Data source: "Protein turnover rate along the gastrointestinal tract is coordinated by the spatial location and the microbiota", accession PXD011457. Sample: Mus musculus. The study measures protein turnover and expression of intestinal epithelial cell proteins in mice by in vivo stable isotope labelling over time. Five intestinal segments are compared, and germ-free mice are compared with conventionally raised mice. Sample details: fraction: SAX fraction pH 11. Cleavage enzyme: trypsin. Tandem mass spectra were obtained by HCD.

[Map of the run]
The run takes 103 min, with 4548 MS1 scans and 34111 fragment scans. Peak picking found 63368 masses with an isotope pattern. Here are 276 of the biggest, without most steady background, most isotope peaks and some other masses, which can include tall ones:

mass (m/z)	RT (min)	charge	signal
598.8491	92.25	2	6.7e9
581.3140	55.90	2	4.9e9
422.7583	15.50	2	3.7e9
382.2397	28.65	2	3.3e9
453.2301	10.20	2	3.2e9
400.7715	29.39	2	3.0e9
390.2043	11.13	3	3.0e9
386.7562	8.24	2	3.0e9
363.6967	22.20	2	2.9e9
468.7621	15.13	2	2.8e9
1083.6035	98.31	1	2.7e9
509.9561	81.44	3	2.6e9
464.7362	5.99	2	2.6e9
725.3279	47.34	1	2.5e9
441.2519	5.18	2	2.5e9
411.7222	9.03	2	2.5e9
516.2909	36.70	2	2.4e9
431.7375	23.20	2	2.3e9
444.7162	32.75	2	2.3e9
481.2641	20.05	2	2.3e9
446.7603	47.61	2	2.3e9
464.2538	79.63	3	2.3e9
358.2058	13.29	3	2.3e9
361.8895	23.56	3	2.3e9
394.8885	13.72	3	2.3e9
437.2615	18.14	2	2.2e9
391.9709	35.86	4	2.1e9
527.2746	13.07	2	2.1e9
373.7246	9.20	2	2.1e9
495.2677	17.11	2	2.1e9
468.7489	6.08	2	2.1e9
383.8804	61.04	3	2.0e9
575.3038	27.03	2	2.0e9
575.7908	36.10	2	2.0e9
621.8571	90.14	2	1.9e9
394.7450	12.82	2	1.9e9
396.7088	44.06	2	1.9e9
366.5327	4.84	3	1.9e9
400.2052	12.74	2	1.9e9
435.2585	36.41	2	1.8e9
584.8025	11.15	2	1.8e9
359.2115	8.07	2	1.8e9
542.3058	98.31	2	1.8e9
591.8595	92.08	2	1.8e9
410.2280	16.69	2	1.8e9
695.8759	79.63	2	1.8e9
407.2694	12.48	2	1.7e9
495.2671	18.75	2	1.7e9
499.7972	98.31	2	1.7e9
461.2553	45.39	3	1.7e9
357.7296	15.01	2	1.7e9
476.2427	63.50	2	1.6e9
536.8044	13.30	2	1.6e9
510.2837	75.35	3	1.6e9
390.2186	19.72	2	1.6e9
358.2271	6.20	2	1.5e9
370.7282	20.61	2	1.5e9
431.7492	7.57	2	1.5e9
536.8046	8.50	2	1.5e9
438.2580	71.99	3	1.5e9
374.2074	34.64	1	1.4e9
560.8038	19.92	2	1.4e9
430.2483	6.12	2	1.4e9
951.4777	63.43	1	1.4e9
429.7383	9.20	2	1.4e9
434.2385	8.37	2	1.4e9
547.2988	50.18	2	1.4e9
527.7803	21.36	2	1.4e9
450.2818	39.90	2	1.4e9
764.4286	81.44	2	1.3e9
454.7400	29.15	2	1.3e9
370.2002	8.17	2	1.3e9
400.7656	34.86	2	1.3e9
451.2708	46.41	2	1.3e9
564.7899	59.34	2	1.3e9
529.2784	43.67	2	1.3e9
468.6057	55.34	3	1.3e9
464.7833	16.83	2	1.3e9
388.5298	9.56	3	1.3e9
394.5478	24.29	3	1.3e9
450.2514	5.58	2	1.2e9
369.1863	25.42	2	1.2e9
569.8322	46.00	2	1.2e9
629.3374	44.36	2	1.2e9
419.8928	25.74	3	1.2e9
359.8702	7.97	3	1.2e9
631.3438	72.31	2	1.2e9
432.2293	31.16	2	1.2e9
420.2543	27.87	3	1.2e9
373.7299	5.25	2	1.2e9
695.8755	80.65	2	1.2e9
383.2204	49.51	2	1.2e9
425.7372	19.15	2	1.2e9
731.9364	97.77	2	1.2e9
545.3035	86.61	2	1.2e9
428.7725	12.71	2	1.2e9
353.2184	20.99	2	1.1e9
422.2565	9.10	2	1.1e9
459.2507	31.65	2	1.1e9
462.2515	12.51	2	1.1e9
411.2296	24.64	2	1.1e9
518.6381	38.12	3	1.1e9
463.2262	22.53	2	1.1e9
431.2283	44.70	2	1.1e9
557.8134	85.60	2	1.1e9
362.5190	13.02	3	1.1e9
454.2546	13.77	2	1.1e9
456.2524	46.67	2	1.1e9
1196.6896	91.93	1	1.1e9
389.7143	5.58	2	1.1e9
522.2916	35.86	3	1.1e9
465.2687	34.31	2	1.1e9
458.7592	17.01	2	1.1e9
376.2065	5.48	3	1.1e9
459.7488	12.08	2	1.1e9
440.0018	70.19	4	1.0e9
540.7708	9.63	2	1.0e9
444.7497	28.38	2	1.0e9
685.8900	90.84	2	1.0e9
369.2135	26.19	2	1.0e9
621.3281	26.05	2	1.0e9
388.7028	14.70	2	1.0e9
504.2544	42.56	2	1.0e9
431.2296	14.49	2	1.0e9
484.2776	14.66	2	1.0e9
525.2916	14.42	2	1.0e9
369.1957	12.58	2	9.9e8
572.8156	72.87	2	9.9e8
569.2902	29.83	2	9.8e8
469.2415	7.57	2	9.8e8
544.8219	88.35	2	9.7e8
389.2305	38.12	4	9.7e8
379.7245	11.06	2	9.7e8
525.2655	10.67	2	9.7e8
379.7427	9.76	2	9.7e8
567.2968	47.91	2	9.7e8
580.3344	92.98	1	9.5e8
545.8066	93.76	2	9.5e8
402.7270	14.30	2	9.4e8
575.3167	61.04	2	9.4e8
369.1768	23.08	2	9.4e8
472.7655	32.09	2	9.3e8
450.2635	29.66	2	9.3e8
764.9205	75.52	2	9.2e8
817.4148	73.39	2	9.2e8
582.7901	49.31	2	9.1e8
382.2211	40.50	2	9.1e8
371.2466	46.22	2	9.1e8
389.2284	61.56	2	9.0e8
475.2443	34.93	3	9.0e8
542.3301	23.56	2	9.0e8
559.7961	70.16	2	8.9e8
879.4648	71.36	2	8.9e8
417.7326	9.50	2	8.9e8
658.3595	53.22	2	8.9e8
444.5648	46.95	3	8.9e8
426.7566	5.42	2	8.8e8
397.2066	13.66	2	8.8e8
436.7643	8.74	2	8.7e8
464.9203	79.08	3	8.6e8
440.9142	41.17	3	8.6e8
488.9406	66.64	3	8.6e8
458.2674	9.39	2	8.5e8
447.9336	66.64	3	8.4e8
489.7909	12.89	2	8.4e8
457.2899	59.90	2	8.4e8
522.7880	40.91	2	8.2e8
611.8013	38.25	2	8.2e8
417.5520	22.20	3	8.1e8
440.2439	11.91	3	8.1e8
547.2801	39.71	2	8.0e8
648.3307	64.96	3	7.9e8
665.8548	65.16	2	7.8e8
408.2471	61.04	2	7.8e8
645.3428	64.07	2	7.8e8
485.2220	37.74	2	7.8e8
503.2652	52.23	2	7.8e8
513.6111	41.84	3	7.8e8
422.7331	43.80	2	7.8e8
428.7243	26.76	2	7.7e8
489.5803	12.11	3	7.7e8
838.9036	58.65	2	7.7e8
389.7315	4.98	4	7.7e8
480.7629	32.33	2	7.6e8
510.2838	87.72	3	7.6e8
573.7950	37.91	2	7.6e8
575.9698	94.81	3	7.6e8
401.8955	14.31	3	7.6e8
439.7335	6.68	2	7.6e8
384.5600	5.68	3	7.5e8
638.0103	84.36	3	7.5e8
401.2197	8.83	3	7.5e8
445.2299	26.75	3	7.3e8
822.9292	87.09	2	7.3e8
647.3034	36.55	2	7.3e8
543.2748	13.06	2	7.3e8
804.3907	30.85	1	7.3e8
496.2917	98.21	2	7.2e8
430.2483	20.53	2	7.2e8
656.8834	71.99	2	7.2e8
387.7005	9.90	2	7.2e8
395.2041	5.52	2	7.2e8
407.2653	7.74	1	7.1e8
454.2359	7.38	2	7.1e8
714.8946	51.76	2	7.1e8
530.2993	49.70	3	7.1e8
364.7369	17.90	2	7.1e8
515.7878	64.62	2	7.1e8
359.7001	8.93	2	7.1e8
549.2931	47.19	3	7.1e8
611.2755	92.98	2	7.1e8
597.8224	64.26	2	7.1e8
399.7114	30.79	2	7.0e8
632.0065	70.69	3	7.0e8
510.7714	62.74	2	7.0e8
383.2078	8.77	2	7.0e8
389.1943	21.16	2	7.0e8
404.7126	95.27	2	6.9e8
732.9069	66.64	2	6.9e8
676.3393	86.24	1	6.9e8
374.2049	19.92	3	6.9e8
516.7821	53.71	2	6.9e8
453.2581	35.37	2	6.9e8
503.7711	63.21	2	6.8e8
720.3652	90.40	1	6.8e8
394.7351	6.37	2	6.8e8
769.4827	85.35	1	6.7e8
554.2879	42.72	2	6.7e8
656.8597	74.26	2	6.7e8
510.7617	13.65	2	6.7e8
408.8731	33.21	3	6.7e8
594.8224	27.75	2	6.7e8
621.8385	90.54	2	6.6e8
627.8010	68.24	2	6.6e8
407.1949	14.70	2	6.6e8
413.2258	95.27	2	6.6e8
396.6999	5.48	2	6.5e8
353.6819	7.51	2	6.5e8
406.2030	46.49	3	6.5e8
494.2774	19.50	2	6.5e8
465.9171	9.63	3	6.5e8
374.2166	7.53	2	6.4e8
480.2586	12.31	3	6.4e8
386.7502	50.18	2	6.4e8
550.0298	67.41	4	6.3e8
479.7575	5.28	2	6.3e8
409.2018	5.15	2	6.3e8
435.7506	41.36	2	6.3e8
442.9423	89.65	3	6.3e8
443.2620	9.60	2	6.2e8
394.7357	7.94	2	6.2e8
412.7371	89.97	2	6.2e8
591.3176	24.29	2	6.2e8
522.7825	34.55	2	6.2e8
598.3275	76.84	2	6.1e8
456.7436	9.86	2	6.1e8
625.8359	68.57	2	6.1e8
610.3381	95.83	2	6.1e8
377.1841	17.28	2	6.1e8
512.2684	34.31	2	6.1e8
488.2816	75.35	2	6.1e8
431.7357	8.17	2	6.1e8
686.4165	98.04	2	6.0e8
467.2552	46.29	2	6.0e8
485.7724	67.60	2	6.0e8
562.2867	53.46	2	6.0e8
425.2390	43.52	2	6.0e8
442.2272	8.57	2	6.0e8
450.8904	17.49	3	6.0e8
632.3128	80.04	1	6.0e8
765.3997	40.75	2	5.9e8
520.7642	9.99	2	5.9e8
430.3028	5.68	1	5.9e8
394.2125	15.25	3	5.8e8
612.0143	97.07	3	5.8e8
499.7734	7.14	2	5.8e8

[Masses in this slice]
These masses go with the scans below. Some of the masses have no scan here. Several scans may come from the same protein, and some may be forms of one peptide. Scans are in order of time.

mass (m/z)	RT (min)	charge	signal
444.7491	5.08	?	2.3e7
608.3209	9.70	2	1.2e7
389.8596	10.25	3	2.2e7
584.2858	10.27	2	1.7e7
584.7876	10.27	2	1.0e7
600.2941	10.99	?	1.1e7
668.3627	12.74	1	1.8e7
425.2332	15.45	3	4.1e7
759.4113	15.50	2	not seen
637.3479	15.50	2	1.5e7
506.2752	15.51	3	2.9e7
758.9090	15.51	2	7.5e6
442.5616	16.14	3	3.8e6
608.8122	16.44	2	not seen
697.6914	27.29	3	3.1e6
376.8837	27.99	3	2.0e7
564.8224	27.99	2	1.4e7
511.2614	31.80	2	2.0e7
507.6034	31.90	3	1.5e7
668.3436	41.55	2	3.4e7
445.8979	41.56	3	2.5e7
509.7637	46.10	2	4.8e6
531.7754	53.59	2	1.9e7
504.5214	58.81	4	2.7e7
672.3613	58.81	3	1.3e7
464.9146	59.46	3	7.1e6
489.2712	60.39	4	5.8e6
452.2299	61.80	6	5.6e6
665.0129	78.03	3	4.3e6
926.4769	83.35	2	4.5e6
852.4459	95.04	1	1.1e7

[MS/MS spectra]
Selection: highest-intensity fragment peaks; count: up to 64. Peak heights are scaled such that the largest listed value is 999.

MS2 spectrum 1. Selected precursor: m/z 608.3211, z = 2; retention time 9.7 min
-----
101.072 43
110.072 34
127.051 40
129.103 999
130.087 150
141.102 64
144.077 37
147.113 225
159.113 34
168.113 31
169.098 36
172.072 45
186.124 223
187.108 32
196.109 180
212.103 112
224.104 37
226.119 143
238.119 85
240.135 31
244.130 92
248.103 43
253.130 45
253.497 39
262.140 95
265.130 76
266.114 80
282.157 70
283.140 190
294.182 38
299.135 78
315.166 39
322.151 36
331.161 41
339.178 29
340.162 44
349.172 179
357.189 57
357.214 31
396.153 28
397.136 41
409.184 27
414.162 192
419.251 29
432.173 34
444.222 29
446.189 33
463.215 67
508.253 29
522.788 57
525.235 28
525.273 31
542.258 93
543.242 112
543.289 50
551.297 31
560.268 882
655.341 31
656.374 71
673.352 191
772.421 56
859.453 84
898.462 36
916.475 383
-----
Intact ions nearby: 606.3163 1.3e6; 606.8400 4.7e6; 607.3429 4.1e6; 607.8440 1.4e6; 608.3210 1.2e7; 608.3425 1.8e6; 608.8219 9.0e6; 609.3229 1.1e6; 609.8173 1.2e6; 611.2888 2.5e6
Assigned peaks:
147.11  y1 +K
262.14  y2 +D
349.17  y3 +S
463.22  y4 +N
560.27  y5 +P
673.35  y6 +L
772.42  y7 +V
859.45  y8 +S
916.48  y9 +G
522.79  y10^2 +K
551.30  y11^2 +G
172.07  b2 +NG
357.19  b4 +KG
444.22  b5 +S
543.29  b6 +V
656.37  b7 +L
129.10  y1-H2O
130.09  y1-NH3
244.13  y2-H2O
331.16  y3-H2O
446.19  y4-NH3
542.26  y5-H2O
543.24  y5-NH3
655.34  y6-H2O
898.46  y9-H2O
282.16  b3-H2O
283.14  b3-NH3
339.18  b4-H2O
340.16  b4-NH3
525.27  b6-H2O
144.08  a2
159.11  int. SV-CO
169.10  int. SV-H2O
186.12  int. GK
187.11  int. SV
212.10  int. PN
299.14  int. PNS
357.21  int. GSVL
414.16  int. PNSD
Best hit: NGKGSVLPNSDK
Assignment confidence: 0.99
From: Sterol carrier protein 2 (Scp2, P32020)

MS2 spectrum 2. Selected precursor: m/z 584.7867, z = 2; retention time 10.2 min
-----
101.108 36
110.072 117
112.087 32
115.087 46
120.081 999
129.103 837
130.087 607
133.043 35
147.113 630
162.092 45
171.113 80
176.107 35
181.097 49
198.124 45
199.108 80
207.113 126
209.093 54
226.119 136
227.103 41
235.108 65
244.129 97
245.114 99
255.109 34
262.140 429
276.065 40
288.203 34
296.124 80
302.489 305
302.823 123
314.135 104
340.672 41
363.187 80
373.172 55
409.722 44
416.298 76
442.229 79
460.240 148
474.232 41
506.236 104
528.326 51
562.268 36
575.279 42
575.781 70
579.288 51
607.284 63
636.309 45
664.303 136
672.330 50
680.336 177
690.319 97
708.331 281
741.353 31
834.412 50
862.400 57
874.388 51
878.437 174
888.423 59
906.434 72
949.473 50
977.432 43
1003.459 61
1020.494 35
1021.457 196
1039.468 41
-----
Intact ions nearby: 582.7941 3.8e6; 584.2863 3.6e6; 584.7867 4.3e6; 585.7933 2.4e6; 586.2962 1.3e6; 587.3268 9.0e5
Assigned peaks:
147.11  y1 +K
262.14  y2 +D
363.19  y3 +T
460.24  y4 +P
409.72  y7^2 +RTT
1020.49  y9 +SD
235.11  b2 +FS
506.24  b4 +DR
607.28  b5 +T
708.33  b6 +T
906.43  b8 +PT
1021.46  b9 +D
129.10  y1-H2O
130.09  y1-NH3
244.13  y2-H2O
245.11  y2-NH3
442.23  y4-H2O
690.32  b6-H2O
888.42  b8-H2O
207.11  a2
579.29  a5
680.34  a6
878.44  a8
575.28  precursor-H2O^2
171.11  int. TP-CO
181.10  int. TP-H2O
199.11  int. TP
296.12  int. PTD-H2O
314.14  int. PTD
474.23  int. DRTT
101.11  immonium K
112.09  immonium R-NH3
120.08  immonium F
575.78  precursor-H2O^2 iso1
Best hit: FSDRTTPTDK with an M+1 precursor
Assignment confidence: 0.99
From: Sterol carrier protein 2 (Scp2, P32020)

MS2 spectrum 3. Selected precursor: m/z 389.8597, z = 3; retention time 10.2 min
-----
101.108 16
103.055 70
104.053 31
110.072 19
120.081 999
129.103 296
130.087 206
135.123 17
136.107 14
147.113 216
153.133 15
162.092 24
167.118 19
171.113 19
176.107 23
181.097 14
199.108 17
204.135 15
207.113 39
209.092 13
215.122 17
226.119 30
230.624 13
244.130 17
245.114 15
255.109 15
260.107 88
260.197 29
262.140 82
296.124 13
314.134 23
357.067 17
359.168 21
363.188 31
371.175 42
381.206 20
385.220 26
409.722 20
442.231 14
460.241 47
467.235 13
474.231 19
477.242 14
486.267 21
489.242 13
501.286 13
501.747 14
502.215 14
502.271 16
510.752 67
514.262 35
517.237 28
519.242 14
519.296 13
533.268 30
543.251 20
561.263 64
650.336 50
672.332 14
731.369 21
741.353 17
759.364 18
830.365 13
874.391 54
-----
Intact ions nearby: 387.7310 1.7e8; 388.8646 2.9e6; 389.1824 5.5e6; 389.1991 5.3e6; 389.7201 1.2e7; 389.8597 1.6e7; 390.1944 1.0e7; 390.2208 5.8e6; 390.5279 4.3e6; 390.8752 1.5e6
Assigned peaks:
147.11  y1 +K
262.14  y2 +D
363.19  y3 +T
460.24  y4 +P
230.62  y4^2
409.72  y7^2 +RTT
467.24  y8^2 +D
510.75  y9^2 +S
129.10  y1-H2O
130.09  y1-NH3
244.13  y2-H2O
245.11  y2-NH3
442.23  y4-H2O
501.75  y9-H2O^2
207.11  a2
171.11  int. TP-CO
181.10  int. TP-H2O
199.11  int. TP
296.12  int. PTD-H2O
314.13  int. PTD
359.17  int. SDR
474.23  int. DRTT
101.11  immonium K
120.08  immonium F
Best hit: FSDRTTPTDK
Assignment confidence: 0.99
From: Sterol carrier protein 2 (Scp2, P32020)

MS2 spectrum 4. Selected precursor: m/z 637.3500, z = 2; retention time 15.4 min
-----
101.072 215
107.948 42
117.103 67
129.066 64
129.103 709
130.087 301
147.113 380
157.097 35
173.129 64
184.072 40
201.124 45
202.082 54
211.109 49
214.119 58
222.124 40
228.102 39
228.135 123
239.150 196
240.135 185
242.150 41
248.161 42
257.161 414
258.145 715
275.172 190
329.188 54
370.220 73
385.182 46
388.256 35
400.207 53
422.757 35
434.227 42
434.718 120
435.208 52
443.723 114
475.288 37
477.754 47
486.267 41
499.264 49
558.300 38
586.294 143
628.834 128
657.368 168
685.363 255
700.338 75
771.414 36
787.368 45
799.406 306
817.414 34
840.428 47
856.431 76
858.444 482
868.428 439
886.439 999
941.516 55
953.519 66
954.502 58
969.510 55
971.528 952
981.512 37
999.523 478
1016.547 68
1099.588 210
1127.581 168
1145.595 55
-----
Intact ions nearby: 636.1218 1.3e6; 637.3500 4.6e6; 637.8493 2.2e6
Assigned peaks:
147.11  y1 +K
275.17  y2 +Q
388.26  y3 +I
475.29  y4 +S
214.12  b2 +VN
370.22  b3 +R
499.26  b4 +E
586.29  b5 +S
685.36  b6 +V
799.41  b7 +N
400.21  b7^2
886.44  b8 +S
443.72  b8^2
999.52  b9 +I
1127.58  b10 +Q
129.10  y1-H2O
130.09  y1-NH3
257.16  y2-H2O
258.15  y2-NH3
868.43  b8-H2O
434.72  b8-H2O^2
435.21  b8-NH3^2
981.51  b9-H2O
558.30  a5
657.37  a6
771.41  a7
858.44  a8
971.53  a9
1099.59  a10
628.83  precursor-NH3^2
173.13  int. SI-CO
184.07  int. NS-H2O
201.12  int. SI
202.08  int. NS
242.15  int. IQ
101.07  immonium Q
Best hit: VNRESVNSIQK
Assignment confidence: 0.99
From: Carnitine O-acetyltransferase (Crat, P47934)

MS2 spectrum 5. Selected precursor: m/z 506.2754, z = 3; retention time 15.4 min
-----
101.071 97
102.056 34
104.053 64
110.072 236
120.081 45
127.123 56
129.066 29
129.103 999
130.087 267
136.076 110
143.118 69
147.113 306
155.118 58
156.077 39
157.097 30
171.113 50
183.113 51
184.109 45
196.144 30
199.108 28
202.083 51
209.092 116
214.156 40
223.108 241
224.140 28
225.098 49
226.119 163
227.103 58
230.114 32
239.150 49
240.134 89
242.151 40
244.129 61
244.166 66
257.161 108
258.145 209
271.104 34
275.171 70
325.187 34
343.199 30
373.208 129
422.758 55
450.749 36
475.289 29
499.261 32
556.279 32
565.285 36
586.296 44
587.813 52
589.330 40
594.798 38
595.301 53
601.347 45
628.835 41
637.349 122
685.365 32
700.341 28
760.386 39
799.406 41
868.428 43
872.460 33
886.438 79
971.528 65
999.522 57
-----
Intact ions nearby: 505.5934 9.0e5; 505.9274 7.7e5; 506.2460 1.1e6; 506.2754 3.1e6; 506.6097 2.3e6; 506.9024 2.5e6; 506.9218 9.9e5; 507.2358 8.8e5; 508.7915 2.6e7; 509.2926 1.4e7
Against scan 4, the neutral mass is about 243.12 Da heavier. Recurring here: that scan's y1, y2 and y4. Moved by the same mass, divided by the ion's charge: that scan's b8^2 to 565.29 (b10^2 here).
Assigned peaks:
147.11  y1 +K
275.17  y2 +Q
475.29  y4 +SI
589.33  y5 +N
587.81  y10^2
637.35  y11^2 +V
244.13  b2 +DK
343.20  b3 +V
565.29  b10^2
129.10  y1-H2O
130.09  y1-NH3
257.16  y2-H2O
258.15  y2-NH3
628.84  y11-NH3^2
226.12  b2-H2O
227.10  b2-NH3
325.19  b3-H2O
556.28  b10-H2O^2
499.26  int. VNRE
101.07  immonium Q
102.06  immonium E
Best hit: DKVNRESVNSIQK
Assignment confidence: 0.99
From: Carnitine O-acetyltransferase (Crat, P47934)

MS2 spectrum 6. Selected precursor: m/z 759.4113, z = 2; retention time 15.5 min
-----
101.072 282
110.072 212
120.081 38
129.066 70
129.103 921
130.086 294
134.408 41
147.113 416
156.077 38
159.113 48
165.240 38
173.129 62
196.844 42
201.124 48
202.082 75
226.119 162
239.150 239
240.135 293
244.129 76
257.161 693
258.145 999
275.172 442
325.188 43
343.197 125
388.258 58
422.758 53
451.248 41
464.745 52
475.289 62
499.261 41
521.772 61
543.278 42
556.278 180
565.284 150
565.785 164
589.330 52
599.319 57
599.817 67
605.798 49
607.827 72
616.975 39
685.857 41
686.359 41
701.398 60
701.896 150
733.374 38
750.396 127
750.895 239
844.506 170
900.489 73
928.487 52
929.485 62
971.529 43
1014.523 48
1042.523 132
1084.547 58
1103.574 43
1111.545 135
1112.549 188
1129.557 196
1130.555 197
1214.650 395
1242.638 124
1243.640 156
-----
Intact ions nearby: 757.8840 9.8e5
Assigned peaks:
147.11  y1 +K
275.17  y2 +Q
388.26  y3 +I
475.29  y4 +S
589.33  y5 +N
701.40  y12^2
244.13  b2 +DK
343.20  b3 +V
928.49  b8
464.75  b8^2
1042.52  b9 +N
521.77  b9^2
1129.56  b10 +S
565.28  b10^2
1242.64  b11 +I
685.86  b12^2 +Q
129.10  y1-H2O
130.09  y1-NH3
257.16  y2-H2O
258.15  y2-NH3
226.12  b2-H2O
325.19  b3-H2O
1111.55  b10-H2O
1112.55  b10-NH3
556.28  b10-H2O^2
900.49  a8
1214.65  a11
750.40  precursor-NH3^2
173.13  int. SI-CO
201.12  int. SI
202.08  int. NS
499.26  int. VNRE
101.07  immonium Q
565.79  b10^2 iso1
686.36  b12^2 iso1
701.90  y12^2 iso1
750.90  precursor-NH3^2 iso1
929.49  b8 iso1
1130.56  b10 iso1
1243.64  b11 iso1
Best hit: DKVNRESVNSIQK with an M+1 precursor
Assignment confidence: 0.99
From: Carnitine O-acetyltransferase (Crat, P47934)

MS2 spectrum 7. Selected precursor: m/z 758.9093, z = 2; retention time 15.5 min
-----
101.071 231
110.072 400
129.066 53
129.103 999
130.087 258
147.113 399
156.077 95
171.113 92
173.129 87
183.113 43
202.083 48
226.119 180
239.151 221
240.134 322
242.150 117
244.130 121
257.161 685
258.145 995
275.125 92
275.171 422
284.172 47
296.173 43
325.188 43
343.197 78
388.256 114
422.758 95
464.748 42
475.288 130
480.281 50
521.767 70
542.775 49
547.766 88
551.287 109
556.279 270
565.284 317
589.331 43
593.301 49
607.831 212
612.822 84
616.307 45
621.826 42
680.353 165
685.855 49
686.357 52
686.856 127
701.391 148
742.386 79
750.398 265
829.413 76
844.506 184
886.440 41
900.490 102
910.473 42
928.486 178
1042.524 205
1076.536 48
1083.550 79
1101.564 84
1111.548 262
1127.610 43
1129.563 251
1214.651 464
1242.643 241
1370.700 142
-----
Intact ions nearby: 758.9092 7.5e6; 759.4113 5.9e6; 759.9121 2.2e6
The same neutral mass as scan 5, in a different charge state and at about the same time. The peaks in common include scan 5's b2, b3, b10^2, y1, y2, y4 and y5.
Assigned peaks:
147.11  y1 +K
275.17  y2 +Q
388.26  y3 +I
475.29  y4 +S
589.33  y5 +N
701.39  y12^2
244.13  b2 +DK
343.20  b3 +V
742.39  b6 +NRE
829.41  b7 +S
928.49  b8 +V
464.75  b8^2
1042.52  b9 +N
521.77  b9^2
1129.56  b10 +S
565.28  b10^2
1242.64  b11 +I
621.83  b11^2
1370.70  b12 +Q
685.86  b12^2
129.10  y1-H2O
130.09  y1-NH3
257.16  y2-H2O
258.15  y2-NH3
226.12  b2-H2O
325.19  b3-H2O
910.47  b8-H2O
1111.55  b10-H2O
556.28  b10-H2O^2
612.82  b11-H2O^2
900.49  a8
1101.56  a10
1214.65  a11
750.40  precursor-NH3^2
202.08  int. NS
242.15  int. IQ
101.07  immonium Q
686.36  b12^2 iso1
Best hit: DKVNRESVNSIQK
Assignment confidence: 0.99
From: Carnitine O-acetyltransferase (Crat, P47934)

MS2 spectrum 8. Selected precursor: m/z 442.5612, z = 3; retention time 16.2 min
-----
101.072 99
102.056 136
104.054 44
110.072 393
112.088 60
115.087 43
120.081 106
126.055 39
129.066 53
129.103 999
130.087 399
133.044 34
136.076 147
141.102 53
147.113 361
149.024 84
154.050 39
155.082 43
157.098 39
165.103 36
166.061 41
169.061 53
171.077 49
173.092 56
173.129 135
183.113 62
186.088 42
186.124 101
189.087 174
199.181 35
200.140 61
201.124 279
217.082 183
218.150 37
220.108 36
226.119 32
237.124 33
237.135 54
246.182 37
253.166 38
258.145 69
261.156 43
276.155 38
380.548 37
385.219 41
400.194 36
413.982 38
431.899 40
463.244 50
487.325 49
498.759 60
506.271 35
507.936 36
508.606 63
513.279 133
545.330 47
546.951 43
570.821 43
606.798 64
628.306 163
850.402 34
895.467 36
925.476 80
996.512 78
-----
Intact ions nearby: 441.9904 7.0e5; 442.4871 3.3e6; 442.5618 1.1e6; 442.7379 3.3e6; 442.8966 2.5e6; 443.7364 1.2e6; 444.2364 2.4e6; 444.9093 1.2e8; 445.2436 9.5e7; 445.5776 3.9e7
Assigned peaks:
147.11  y1 +K
276.16  y2 +E
925.48  y7
463.24  y7^2
996.51  y8 +A
498.76  y8^2
606.80  y10^2 +SE
201.12  b2 +LS
129.10  y1-H2O
130.09  y1-NH3
258.15  y2-H2O
183.11  b2-H2O
173.13  a2
101.07  immonium Q
102.06  immonium E
112.09  immonium R-NH3
136.08  immonium Y
Best hit: LSEATQRYTEK
Assignment confidence: 0.99
From: a variant or close relative of Uveal autoantigen with coiled-coil domains and ankyrin repeats (Uaca, Q8CGB3)

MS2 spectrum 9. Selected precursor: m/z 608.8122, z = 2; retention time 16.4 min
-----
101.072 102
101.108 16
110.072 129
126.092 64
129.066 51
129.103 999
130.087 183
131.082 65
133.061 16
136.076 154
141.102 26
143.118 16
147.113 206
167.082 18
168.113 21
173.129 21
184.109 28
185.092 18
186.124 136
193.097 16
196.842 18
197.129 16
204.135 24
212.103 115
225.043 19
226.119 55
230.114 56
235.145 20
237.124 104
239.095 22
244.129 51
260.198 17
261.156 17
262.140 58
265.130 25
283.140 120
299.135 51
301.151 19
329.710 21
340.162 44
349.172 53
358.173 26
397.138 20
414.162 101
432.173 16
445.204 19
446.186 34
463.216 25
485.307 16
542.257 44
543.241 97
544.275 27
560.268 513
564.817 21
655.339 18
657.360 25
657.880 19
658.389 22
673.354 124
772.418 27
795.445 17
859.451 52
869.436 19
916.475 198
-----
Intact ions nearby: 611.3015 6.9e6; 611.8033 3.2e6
Relative to scan 1, the neutral mass is about 0.98 Da heavier. Recurring here: scan 1's y2, y3, y4, y5, y6, y7, y8 and y9. Moved by the same mass: scan 1's b4 to 358.17, b5 to 445.20, b6 to 544.28, b7 to 657.36.
Assigned peaks:
147.11  y1 +K
262.14  y2 +D
349.17  y3 +S
463.22  y4 +N
560.27  y5 +P
673.35  y6 +L
772.42  y7 +V
859.45  y8 +S
916.48  y9 +G
301.15  b3 +N(+0.98)GK
358.17  b4 +G
445.20  b5 +S
544.28  b6 +V
657.36  b7 +L
129.10  y1-H2O
130.09  y1-NH3
244.13  y2-H2O
446.19  y4-NH3
542.26  y5-H2O
543.24  y5-NH3
655.34  y6-H2O
283.14  b3-H2O
340.16  b4-H2O
184.11  int. PN-CO
186.12  int. GK
212.10  int. PN
299.14  int. PNS
414.16  int. PNSD
101.11  immonium K
Best hit: N(+0.98)GKGSVLPNSDK
Assignment confidence: 0.99
From: Sterol carrier protein 2 (Scp2, P32020)

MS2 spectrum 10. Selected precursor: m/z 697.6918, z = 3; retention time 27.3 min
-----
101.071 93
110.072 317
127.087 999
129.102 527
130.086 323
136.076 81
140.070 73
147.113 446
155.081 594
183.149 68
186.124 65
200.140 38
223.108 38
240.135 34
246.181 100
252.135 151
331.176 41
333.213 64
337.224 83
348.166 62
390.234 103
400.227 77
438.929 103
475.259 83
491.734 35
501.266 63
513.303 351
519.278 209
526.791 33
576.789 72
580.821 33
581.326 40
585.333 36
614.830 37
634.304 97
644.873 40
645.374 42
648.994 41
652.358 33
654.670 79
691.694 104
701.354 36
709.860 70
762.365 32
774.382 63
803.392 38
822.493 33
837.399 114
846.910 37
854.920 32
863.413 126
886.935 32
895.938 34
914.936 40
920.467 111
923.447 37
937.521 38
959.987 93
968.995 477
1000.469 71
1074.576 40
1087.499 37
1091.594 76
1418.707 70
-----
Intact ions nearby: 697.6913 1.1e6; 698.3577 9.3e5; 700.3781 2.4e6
Assigned peaks:
147.11  y1 +K
246.18  y2 +V
333.21  y3 +S
390.23  y4 +G
519.28  y5 +E
634.30  y6 +D
762.37  y7 +Q
863.41  y8 +T
1000.47  y9 +H
1087.50  y10 +S
920.47  y16^2
969.00  y17^2 +P
155.08  b2 +GP
252.14  b3 +P
1091.59  b10
614.83  b11^2 +H
923.45  b17^2
129.10  y1-H2O
130.09  y1-NH3
501.27  y5-H2O
491.73  y9-H2O^2
854.92  y15-H2O^2
959.99  y17-H2O^2
1074.58  b10-NH3
914.94  b17-NH3^2
127.09  a2
691.69  precursor-H2O^3
101.07  immonium Q
110.07  immonium H
Best hit: GPPLQQRNLSHTQDEGSVK
Assignment confidence: 0.99
From: Uveal autoantigen with coiled-coil domains and ankyrin repeats (Uaca, Q8CGB3)

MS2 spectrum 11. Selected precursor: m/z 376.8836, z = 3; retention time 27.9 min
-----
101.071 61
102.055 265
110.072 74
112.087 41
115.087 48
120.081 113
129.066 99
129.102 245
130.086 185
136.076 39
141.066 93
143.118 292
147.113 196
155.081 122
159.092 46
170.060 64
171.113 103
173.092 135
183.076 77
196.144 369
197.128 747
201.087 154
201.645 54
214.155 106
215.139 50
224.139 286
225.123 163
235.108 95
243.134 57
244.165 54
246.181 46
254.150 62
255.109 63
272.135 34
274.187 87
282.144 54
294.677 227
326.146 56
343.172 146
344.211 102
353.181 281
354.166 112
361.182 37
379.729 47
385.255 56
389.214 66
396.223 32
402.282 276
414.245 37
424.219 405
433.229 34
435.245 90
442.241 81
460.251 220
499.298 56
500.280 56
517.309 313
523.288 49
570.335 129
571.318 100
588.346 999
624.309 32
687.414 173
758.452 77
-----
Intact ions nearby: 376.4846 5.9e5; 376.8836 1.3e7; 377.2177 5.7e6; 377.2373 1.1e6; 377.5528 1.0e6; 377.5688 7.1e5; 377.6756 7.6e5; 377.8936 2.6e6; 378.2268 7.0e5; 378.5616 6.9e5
Assigned peaks:
147.11  y1 +K
246.18  y2 +V
402.28  y3 +R
201.65  y3^2
517.31  y4 +D
588.35  y5 +A
294.68  y5^2
687.41  y6 +V
344.21  y6^2
758.45  y7 +A
379.73  y7^2
129.10  y1-H2O
130.09  y1-NH3
385.26  y3-NH3
499.30  y4-H2O
500.28  y4-NH3
570.34  y5-H2O
571.32  y5-NH3
435.25  y8-H2O^2
224.14  b2-H2O
225.12  b2-NH3
353.18  b3-H2O
354.17  b3-NH3
424.22  b4-H2O
523.29  b5-H2O
433.23  b8-H2O^2
101.07  a1
214.16  a2
143.12  int. AV-CO
171.11  int. AV
173.09  int. EA-CO
183.08  int. EA-H2O
201.09  int. EA
215.14  int. LE-CO
243.13  int. LE
272.14  int. DR
343.17  int. ADR
442.24  int. VADR
102.06  immonium E
112.09  immonium R-NH3
Best hit: QLEAVADRVK
Assignment confidence: 0.99
From: Ubiquinone biosynthesis monooxygenase COQ6, mitochondrial (Coq6, Q8R1S0)

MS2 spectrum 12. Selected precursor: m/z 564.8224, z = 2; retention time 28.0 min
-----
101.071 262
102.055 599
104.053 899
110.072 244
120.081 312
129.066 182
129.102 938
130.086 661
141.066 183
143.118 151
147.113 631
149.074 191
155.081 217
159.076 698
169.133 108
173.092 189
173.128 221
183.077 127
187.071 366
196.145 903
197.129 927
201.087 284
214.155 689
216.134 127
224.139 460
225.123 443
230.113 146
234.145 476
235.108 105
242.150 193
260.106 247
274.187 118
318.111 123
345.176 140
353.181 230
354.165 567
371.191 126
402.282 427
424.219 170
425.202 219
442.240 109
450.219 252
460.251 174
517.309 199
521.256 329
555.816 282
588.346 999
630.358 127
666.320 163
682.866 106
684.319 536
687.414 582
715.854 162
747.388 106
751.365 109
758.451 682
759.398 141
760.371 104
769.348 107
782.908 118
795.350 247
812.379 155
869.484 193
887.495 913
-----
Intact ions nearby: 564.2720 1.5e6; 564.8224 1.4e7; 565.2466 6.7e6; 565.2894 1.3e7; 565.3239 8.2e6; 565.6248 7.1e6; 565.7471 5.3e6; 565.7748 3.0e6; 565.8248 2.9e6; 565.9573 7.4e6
Same neutral mass as scan 11, at another charge and at about the same time. The peaks in common include scan 11's y1, y3, y4, y5, y6 and y7.
Assigned peaks:
147.11  y1 +K
402.28  y3 +RV
517.31  y4 +D
588.35  y5 +A
687.41  y6 +V
758.45  y7 +A
887.50  y8 +E
242.15  b2 +QL
371.19  b3 +E
442.24  b8^2
129.10  y1-H2O
130.09  y1-NH3
869.48  y8-H2O
224.14  b2-H2O
225.12  b2-NH3
353.18  b3-H2O
354.17  b3-NH3
424.22  b4-H2O
425.20  b4-NH3
101.07  a1
214.16  a2
555.82  precursor-H2O^2
173.09  int. EA-CO
183.08  int. EA-H2O
201.09  int. EA
102.06  immonium E
Best hit: QLEAVADRVK
Assignment confidence: 0.99
From: Ubiquinone biosynthesis monooxygenase COQ6, mitochondrial (Coq6, Q8R1S0)
Another precursor seems to contribute: DAMQYASESK/2 at m/z 565.25, with b2 187.07, y2 234.15, b3 318.11, y4 450.22, y5 521.26, y6 684.32, y7 812.38

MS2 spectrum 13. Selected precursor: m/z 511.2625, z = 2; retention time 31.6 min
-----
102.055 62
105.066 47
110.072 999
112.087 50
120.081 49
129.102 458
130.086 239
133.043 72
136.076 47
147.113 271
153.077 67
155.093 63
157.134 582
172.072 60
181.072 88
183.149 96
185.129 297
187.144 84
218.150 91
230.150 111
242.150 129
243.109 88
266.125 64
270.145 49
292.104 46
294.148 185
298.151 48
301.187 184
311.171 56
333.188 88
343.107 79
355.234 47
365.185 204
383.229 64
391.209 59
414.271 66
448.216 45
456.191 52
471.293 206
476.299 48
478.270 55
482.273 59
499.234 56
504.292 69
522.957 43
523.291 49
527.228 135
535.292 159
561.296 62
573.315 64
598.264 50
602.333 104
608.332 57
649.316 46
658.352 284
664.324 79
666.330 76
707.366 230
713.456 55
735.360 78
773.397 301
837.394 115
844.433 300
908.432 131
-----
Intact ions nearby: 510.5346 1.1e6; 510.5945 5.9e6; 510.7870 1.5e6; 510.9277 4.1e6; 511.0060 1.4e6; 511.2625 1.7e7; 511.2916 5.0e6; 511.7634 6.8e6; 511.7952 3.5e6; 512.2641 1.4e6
Assigned peaks:
147.11  y1 +K
294.15  y2 +M(+15.99)
365.19  y3 +A
478.27  y4 +L
535.29  y5 +G
666.33  y6 +M
837.39  y8 +GN
908.43  y9 +A
185.13  b2 +IA
242.15  b3 +G
129.10  y1-H2O
130.09  y1-NH3
230.15  y2-CH4SO
301.19  y3-CH4SO
414.27  y4-CH4SO
471.29  y5-CH4SO
602.33  y6-CH4SO
773.40  y8-CH4SO
844.43  y9-CH4SO
527.23  b6-NH3
157.13  a2
243.11  int. AGN
Best hit: IAGNMGLAM(+15.99)K
Assignment confidence: 0.99
From: Sterol carrier protein 2 (Scp2, P32020)

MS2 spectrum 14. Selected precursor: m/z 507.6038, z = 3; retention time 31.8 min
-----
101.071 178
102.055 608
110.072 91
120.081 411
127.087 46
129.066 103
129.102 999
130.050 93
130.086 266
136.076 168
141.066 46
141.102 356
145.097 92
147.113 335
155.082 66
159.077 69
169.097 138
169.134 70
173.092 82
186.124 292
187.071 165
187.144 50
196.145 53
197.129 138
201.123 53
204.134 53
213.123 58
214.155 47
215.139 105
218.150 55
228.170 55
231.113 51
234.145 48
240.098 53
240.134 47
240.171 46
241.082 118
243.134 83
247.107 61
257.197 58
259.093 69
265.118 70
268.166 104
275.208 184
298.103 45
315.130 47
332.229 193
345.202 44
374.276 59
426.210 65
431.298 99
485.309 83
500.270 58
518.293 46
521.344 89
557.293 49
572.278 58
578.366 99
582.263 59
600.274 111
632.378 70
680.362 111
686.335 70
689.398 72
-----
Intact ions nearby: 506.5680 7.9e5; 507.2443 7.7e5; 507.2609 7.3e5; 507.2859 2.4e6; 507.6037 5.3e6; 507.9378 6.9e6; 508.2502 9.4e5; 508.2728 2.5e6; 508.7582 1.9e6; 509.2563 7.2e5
Assigned peaks:
147.11  y1 +K
275.21  y2 +K
374.28  y3 +V
521.34  y4 +F
557.29  b4
686.34  b5 +E
129.10  y1-H2O
130.09  y1-NH3
257.20  y2-H2O
632.38  y5-NH3
141.10  b2-H2O^2
315.13  int. GEQ
101.07  immonium Q
102.06  immonium E
120.08  immonium F
Best hit: K(+57.02)LEEEGEQFVKK
Assignment confidence: 0.45
Also possible: (+57.02)-KLEEEGEQFVKK (prob. 0.40)
From: Sterol carrier protein 2 (Scp2, P32020)

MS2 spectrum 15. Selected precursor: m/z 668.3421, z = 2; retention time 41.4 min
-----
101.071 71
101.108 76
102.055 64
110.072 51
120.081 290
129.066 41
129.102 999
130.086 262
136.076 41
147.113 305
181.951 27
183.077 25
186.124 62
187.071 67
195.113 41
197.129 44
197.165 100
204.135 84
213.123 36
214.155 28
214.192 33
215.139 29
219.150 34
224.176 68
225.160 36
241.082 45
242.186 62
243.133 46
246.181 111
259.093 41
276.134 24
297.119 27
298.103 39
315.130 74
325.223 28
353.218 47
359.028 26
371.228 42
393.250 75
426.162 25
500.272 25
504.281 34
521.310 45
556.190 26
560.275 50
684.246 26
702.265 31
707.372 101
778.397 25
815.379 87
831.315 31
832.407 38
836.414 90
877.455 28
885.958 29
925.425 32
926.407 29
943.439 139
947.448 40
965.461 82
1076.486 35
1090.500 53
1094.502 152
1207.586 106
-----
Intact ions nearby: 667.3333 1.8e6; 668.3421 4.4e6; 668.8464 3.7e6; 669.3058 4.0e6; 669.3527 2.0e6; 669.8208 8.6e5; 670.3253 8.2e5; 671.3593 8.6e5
Assigned peaks:
147.11  y1 +K
246.18  y2 +V
393.25  y3 +F
521.31  y4 +Q
707.37  y6 +GE
836.41  y7 +E
965.46  y8 +E
1094.50  y9 +E
1207.59  y10 +L
242.19  b2 +KL
371.23  b3 +E
500.27  b4 +E
815.38  b7 +EGE
943.44  b8 +Q
1090.50  b9 +F
129.10  y1-H2O
130.09  y1-NH3
504.28  y4-NH3
947.45  y8-H2O
1076.49  y9-H2O
224.18  b2-H2O
225.16  b2-NH3
353.22  b3-H2O
925.43  b8-H2O
926.41  b8-NH3
101.11  a1
214.19  a2
187.07  int. EG
215.14  int. LE-CO
241.08  int. EE-H2O
243.13  int. LE
259.09  int. EE
276.13  int. QF
297.12  int. GEQ-H2O
315.13  int. GEQ
101.07  immonium Q
102.06  immonium E
120.08  immonium F
Best hit: KLEEEGEQFVK
Assignment confidence: 0.99
From: Sterol carrier protein 2 (Scp2, P32020)

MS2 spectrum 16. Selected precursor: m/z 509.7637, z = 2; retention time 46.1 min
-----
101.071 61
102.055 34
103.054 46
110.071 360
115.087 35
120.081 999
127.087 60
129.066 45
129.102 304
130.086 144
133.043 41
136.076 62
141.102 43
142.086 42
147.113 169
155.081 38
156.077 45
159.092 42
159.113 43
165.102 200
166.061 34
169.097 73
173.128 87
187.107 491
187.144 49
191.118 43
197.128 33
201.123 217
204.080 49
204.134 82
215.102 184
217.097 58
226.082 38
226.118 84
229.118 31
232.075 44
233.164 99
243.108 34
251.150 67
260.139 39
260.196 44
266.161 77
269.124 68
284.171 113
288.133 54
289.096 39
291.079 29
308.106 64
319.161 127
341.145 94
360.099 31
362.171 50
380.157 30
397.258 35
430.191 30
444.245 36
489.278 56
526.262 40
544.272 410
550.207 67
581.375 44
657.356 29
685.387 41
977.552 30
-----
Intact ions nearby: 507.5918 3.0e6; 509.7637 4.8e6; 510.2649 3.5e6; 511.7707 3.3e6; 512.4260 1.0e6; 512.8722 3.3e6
Assigned peaks:
147.11  y1 +K
204.13  y2 +G
319.16  y3 +D
544.27  y5 +PQ
657.36  y6 +I
215.10  b2 +DV
362.17  b3 +F
129.10  y1-H2O
130.09  y1-NH3
430.19  y4-NH3
526.26  y5-H2O
187.11  a2
226.12  int. PQ
341.15  int. PQD
101.07  immonium Q
120.08  immonium F
Best hit: DVFIPQDGK
Assignment confidence: 0.99
From: Cysteine--tRNA ligase, cytoplasmic (Cars1, Q9ER72)

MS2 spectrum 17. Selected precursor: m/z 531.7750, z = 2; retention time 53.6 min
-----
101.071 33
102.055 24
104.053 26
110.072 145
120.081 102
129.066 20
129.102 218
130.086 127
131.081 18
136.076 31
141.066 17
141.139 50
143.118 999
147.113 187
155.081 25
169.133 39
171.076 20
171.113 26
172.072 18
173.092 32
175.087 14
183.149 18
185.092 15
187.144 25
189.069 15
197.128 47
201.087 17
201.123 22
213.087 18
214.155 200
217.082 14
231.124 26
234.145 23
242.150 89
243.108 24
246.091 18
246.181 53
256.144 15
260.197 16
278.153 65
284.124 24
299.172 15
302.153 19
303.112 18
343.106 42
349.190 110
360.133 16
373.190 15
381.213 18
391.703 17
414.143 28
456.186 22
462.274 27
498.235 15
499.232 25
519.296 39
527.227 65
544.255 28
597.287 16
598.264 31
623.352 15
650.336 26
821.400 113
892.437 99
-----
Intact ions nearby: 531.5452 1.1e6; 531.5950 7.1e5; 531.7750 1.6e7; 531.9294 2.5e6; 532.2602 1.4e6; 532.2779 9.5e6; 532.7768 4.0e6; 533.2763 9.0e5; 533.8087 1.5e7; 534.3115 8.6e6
Assigned peaks:
147.11  y1 +K
278.15  y2 +M
349.19  y3 +A
462.27  y4 +L
519.30  y5 +G
650.34  y6 +M
821.40  y8 +GN
892.44  y9 +A
171.11  b1 +(+57.02)-I
242.15  b2 +A
299.17  b3 +G
544.26  b5 +NM
129.10  y1-H2O
130.09  y1-NH3
527.23  b5-NH3
143.12  a1
214.16  a2
101.07  int. AG-CO
129.07  int. AG
172.07  int. GN
189.07  int. MG
243.11  int. AGN
246.09  int. NM
302.15  int. MGL
303.11  int. GNM
360.13  int. GNMG
373.19  int. MGLA
104.05  immonium M
Best hit: (+57.02)-IAGNMGLAMK
Assignment confidence: 0.90
From: Sterol carrier protein 2 (Scp2, P32020)

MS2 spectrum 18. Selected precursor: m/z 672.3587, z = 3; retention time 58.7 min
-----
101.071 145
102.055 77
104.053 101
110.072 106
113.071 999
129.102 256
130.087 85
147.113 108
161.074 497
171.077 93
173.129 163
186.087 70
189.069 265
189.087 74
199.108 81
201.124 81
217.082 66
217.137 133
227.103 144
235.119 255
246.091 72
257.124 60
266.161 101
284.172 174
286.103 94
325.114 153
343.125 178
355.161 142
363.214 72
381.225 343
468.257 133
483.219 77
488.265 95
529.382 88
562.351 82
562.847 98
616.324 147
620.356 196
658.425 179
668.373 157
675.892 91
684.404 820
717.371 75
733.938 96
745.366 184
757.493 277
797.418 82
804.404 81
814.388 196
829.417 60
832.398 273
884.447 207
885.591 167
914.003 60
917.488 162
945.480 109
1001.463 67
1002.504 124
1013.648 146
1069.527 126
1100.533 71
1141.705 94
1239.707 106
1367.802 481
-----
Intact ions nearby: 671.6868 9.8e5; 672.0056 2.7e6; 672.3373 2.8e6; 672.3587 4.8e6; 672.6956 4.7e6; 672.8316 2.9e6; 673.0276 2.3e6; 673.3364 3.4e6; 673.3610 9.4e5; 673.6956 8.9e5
Assigned peaks:
147.11  y1 +K
529.38  y4 +LLR
658.43  y5 +E
757.49  y6 +V
885.59  y7 +K
1013.65  y8 +Q
1141.71  y9 +Q
1367.80  y11 +PE
684.40  y11^2
733.94  y12^2 +V
914.00  y16^2
189.07  b2 +GM
246.09  b3 +G
129.10  y1-H2O
130.09  y1-NH3
562.35  y9-H2O^2
562.85  y9-NH3^2
675.89  y11-NH3^2
161.07  a2
355.16  int. PEQ
483.22  int. PEQQ
101.07  immonium Q
102.06  immonium E
104.05  immonium M
Best hit: GMGDSTVPEQQKVELLRK
Assignment confidence: 0.99
From: Carnitine O-acetyltransferase (Crat, P47934)

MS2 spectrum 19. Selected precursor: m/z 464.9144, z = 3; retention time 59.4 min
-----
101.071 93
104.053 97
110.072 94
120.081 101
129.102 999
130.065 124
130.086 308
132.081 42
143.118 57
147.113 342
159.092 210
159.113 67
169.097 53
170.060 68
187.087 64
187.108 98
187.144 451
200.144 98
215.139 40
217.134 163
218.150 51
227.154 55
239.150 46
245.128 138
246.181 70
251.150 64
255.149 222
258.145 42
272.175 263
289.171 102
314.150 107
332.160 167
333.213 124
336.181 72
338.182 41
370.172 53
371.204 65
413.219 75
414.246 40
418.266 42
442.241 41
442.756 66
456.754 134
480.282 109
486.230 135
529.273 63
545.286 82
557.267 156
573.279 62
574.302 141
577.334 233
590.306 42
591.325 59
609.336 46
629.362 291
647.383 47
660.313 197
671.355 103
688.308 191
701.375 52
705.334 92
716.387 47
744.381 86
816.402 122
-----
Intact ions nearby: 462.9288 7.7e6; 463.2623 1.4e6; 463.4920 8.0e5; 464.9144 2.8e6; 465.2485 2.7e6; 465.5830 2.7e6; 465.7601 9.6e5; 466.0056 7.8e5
Assigned peaks:
147.11  y1 +K
246.18  y2 +V
333.21  y3 +S
480.28  y4 +F
577.33  y5 +P
289.17  y5^2
371.20  b3 +DVR
486.23  b4 +D
557.27  b5 +A
688.31  b6 +M
816.40  b7 +K
129.10  y1-H2O
130.09  y1-NH3
187.11  a2
529.27  a5
660.31  a6
314.15  int. PFS-H2O
332.16  int. PFS
442.24  int. VRDA
104.05  immonium M
120.08  immonium F
Best hit: DVRDAMKPFSVK
Assignment confidence: 0.99
From: Cysteine--tRNA ligase, cytoplasmic (Cars1, Q9ER72)
Another precursor seems to contribute: IHSITGLPPAMQK/3 at m/z 464.93, with b2 251.15, b3 338.18, y5 574.30, b6 609.34, y6 671.36

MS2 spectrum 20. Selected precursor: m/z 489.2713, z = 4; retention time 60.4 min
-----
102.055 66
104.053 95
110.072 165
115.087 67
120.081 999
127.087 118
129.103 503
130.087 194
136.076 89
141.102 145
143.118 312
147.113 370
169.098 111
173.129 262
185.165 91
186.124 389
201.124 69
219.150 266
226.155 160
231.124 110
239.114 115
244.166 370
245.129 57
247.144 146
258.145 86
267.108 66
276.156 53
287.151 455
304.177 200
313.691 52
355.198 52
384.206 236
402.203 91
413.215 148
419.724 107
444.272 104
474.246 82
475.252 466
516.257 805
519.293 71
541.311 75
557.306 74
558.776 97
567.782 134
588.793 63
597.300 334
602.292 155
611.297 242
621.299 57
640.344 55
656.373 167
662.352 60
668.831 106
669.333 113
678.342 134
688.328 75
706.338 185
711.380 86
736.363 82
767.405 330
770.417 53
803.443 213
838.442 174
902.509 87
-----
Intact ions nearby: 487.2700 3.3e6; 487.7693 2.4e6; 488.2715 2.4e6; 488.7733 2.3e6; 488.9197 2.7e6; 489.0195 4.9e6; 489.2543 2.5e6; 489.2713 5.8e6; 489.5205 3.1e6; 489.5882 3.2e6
Assigned peaks:
147.11  y1 +K
276.16  y2 +E
413.22  y3 +H
541.31  y4 +K
767.41  y6 +PE
384.21  y6^2
838.44  y7 +A
419.72  y7^2
770.42  b7
129.10  y1-H2O
130.09  y1-NH3
258.15  y2-H2O
186.12  a2
355.20  int. PEK
621.30  int. PEKHE
102.06  immonium E
110.07  immonium H
120.08  immonium F
Best hit: NVSRLEAVFVAPEKHEK with an M+1 precursor
Assignment confidence: 0.90
From: Uveal autoantigen with coiled-coil domains and ankyrin repeats (Uaca, Q8CGB3)

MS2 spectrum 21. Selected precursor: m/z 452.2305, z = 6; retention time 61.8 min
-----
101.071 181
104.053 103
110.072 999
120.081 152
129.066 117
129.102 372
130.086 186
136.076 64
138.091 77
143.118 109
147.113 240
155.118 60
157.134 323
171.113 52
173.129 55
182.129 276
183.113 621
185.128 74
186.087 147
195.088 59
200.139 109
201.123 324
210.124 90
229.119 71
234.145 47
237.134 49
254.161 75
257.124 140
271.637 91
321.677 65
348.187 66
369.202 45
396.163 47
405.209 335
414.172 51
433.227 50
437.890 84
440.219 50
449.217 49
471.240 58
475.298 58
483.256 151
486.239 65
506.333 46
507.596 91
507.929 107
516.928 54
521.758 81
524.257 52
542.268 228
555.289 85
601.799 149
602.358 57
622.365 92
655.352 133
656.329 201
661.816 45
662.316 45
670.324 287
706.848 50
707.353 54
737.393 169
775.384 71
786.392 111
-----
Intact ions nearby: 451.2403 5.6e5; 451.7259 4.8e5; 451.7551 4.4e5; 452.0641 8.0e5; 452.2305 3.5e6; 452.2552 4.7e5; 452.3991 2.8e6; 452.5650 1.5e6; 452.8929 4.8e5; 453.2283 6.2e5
Assigned peaks:
147.11  y1 +K
234.15  y2 +S
348.19  y4 +GG
405.21  y5 +G
542.27  y6 +H
271.64  y6^2
655.35  y7 +L
786.39  y8 +M
486.24  y10^2 +GQ
521.76  y11^2 +A
516.93  y15^3
129.10  y1-H2O
130.09  y1-NH3
524.26  y6-H2O
210.12  b2-H2O
440.22  b8-H2O^2
706.85  b12-NH3^2
775.38  b13-NH3^2
101.07  a1
200.14  a2
257.12  int. AGQ
555.29  int. PRVSD
104.05  immonium M
110.07  immonium H
136.08  immonium Y
707.35  b12-NH3^2 iso1
Best hit: QVPRVSDDVYRNHVAGQMLHGGGSK with an M+1 precursor
Assignment confidence: 0.80
Also possible: QVPRVSDDVYRN(+0.98)HVAGQMLHGGGSK (prob. 0.10)
From: Carnitine O-acetyltransferase (Crat, P47934)

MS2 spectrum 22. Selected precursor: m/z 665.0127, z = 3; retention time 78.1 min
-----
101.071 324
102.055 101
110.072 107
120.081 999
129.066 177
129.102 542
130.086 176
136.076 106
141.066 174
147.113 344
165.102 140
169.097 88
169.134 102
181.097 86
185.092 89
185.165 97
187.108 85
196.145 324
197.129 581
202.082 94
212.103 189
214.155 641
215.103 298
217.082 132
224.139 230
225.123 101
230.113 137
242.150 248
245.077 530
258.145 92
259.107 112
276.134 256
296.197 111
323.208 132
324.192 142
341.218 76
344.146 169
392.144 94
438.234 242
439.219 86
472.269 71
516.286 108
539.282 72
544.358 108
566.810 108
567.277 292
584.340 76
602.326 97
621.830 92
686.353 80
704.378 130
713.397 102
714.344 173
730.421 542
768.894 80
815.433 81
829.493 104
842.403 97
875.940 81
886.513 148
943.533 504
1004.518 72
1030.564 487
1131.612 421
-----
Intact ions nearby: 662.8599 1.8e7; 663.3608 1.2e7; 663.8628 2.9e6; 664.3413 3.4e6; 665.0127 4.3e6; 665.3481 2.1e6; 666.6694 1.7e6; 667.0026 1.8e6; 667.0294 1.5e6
Assigned peaks:
147.11  y1 +K
544.36  y4 +RLQ
730.42  y6 +GE
829.49  y7 +V
886.51  y8 +G
943.53  y9 +G
472.27  y9^2
1030.56  y10 +S
1131.61  y11 +T
242.15  b2 +QL
341.22  b3 +V
129.10  y1-H2O
130.09  y1-NH3
258.15  y2-NH3
713.40  y6-NH3
621.83  y12-NH3^2
224.14  b2-H2O
225.12  b2-NH3
323.21  b3-H2O
324.19  b3-NH3
438.23  b4-H2O
439.22  b4-NH3
567.28  b5-H2O
714.34  b6-H2O
842.40  b7-H2O
101.07  a1
214.16  a2
187.11  int. VD-CO
202.08  int. SGG
212.10  int. QT-H2O
215.10  int. VD
217.08  int. DE-CO
230.11  int. QT
245.08  int. DE
276.13  int. FQ
344.15  int. VDE
392.14  int. DEF
102.06  immonium E
120.08  immonium F
Best hit: QLVDEFQTSGGVGERLQK with an M+2 precursor
Assignment confidence: 0.95
From: Carnitine O-acetyltransferase (Crat, P47934)

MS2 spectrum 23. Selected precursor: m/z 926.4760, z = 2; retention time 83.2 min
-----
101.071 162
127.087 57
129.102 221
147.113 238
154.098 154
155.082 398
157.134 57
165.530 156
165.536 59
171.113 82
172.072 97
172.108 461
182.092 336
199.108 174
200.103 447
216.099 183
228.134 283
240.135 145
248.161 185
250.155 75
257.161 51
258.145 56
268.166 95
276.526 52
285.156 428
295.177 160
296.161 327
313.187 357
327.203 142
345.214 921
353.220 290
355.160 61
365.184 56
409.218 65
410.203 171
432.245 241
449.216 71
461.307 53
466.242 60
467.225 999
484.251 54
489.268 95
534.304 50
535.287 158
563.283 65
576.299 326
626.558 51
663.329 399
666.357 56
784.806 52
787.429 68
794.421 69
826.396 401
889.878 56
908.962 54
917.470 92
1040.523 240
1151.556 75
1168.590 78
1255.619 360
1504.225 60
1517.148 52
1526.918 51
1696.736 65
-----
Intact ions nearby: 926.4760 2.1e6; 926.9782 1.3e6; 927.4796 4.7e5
Assigned peaks:
147.11  y1 +K
248.16  y2 +T
345.21  y3 +P
432.25  y4 +S
489.27  y5 +G
576.30  y6 +S
663.33  y7 +S
826.40  y8 +Y
1040.52  y10 +LT
1168.59  y11 +Q
1255.62  y12 +S
200.10  b2 +QA
313.19  b3 +L
484.25  b5 +NG
129.10  y1-H2O
327.20  y3-H2O
1151.56  y11-NH3
182.09  b2-H2O
295.18  b3-H2O
296.16  b3-NH3
409.22  b4-H2O
410.20  b4-NH3
466.24  b5-H2O
467.23  b5-NH3
666.36  b7-H2O
794.42  b8-H2O
101.07  a1
172.11  a2
917.47  precursor-H2O^2
171.11  int. GL
172.07  int. NG
199.11  int. PT
216.10  int. SQ
228.13  int. LN
240.14  int. GLS-H2O
258.15  int. GLS
285.16  int. LNG
Best hit: QALNGLSQLTYSSGSPTK
Assignment confidence: 0.99
From: Uveal autoantigen with coiled-coil domains and ankyrin repeats (Uaca, Q8CGB3)

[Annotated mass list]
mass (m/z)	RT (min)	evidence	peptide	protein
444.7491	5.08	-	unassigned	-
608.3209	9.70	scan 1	NGKGSVLPNSDK	Scp2
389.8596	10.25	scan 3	FSDRTTPTDK	Scp2
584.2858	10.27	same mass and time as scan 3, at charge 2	FSDRTTPTDK	Scp2
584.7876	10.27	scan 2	FSDRTTPTDK with an M+1 precursor	Scp2
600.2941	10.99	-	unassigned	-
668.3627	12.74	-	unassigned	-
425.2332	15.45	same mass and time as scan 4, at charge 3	VNRESVNSIQK	Crat
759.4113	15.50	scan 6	DKVNRESVNSIQK with an M+1 precursor	Crat
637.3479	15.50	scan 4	VNRESVNSIQK	Crat
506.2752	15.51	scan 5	DKVNRESVNSIQK	Crat
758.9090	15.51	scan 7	DKVNRESVNSIQK	Crat
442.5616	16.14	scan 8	LSEATQRYTEK	a variant or close relative of Uaca
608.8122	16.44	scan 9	N(+0.98)GKGSVLPNSDK	Scp2
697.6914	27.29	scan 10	GPPLQQRNLSHTQDEGSVK	Uaca
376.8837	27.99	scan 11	QLEAVADRVK	Coq6
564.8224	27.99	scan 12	QLEAVADRVK	Coq6
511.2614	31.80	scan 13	IAGNMGLAM(+15.99)K	Scp2
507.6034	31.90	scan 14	K(+57.02)LEEEGEQFVKK (site uncertain)	Scp2
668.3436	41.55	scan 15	KLEEEGEQFVK	Scp2
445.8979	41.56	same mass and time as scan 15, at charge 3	KLEEEGEQFVK	Scp2
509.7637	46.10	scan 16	DVFIPQDGK	Cars1
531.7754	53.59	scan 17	(+57.02)-IAGNMGLAMK	Scp2
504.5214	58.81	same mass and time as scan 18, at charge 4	GMGDSTVPEQQKVELLRK	Crat
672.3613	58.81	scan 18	GMGDSTVPEQQKVELLRK	Crat
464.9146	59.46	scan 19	DVRDAMKPFSVK	Cars1
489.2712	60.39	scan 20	NVSRLEAVFVAPEKHEK with an M+1 precursor	Uaca
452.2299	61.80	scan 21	QVPRVSDDVYRNHVAGQMLHGGGSK with an M+1 precursor (uncertain)	Crat
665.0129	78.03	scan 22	QLVDEFQTSGGVGERLQK with an M+2 precursor	Crat
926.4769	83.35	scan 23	QALNGLSQLTYSSGSPTK	Uaca
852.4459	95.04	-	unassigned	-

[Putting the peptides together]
- Scans 1, 2, 3, 9, 13, 14, 15 and 17: 5 peptides of Sterol carrier protein 2 (Scp2, P32020). These scans cover residues 133-142, 443-454, 480-491 and 525-534 of its 547 residues.
- Scans 4, 5, 6, 7, 18, 21 and 22: 5 peptides of Carnitine O-acetyltransferase (Crat, P47934). These scans cover residues 68-85, 269-281, 291-315 and 481-498 of its 626 residues.
- Scans 8, 10, 20 and 23: 4 peptides of Uveal autoantigen with coiled-coil domains and ankyrin repeats (Uaca, Q8CGB3) or of its close relatives.
- Scans 16 and 19: 2 peptides of Cysteine--tRNA ligase, cytoplasmic (Cars1, Q9ER72). These scans cover residues 123-131 and 211-222 of its 831 residues.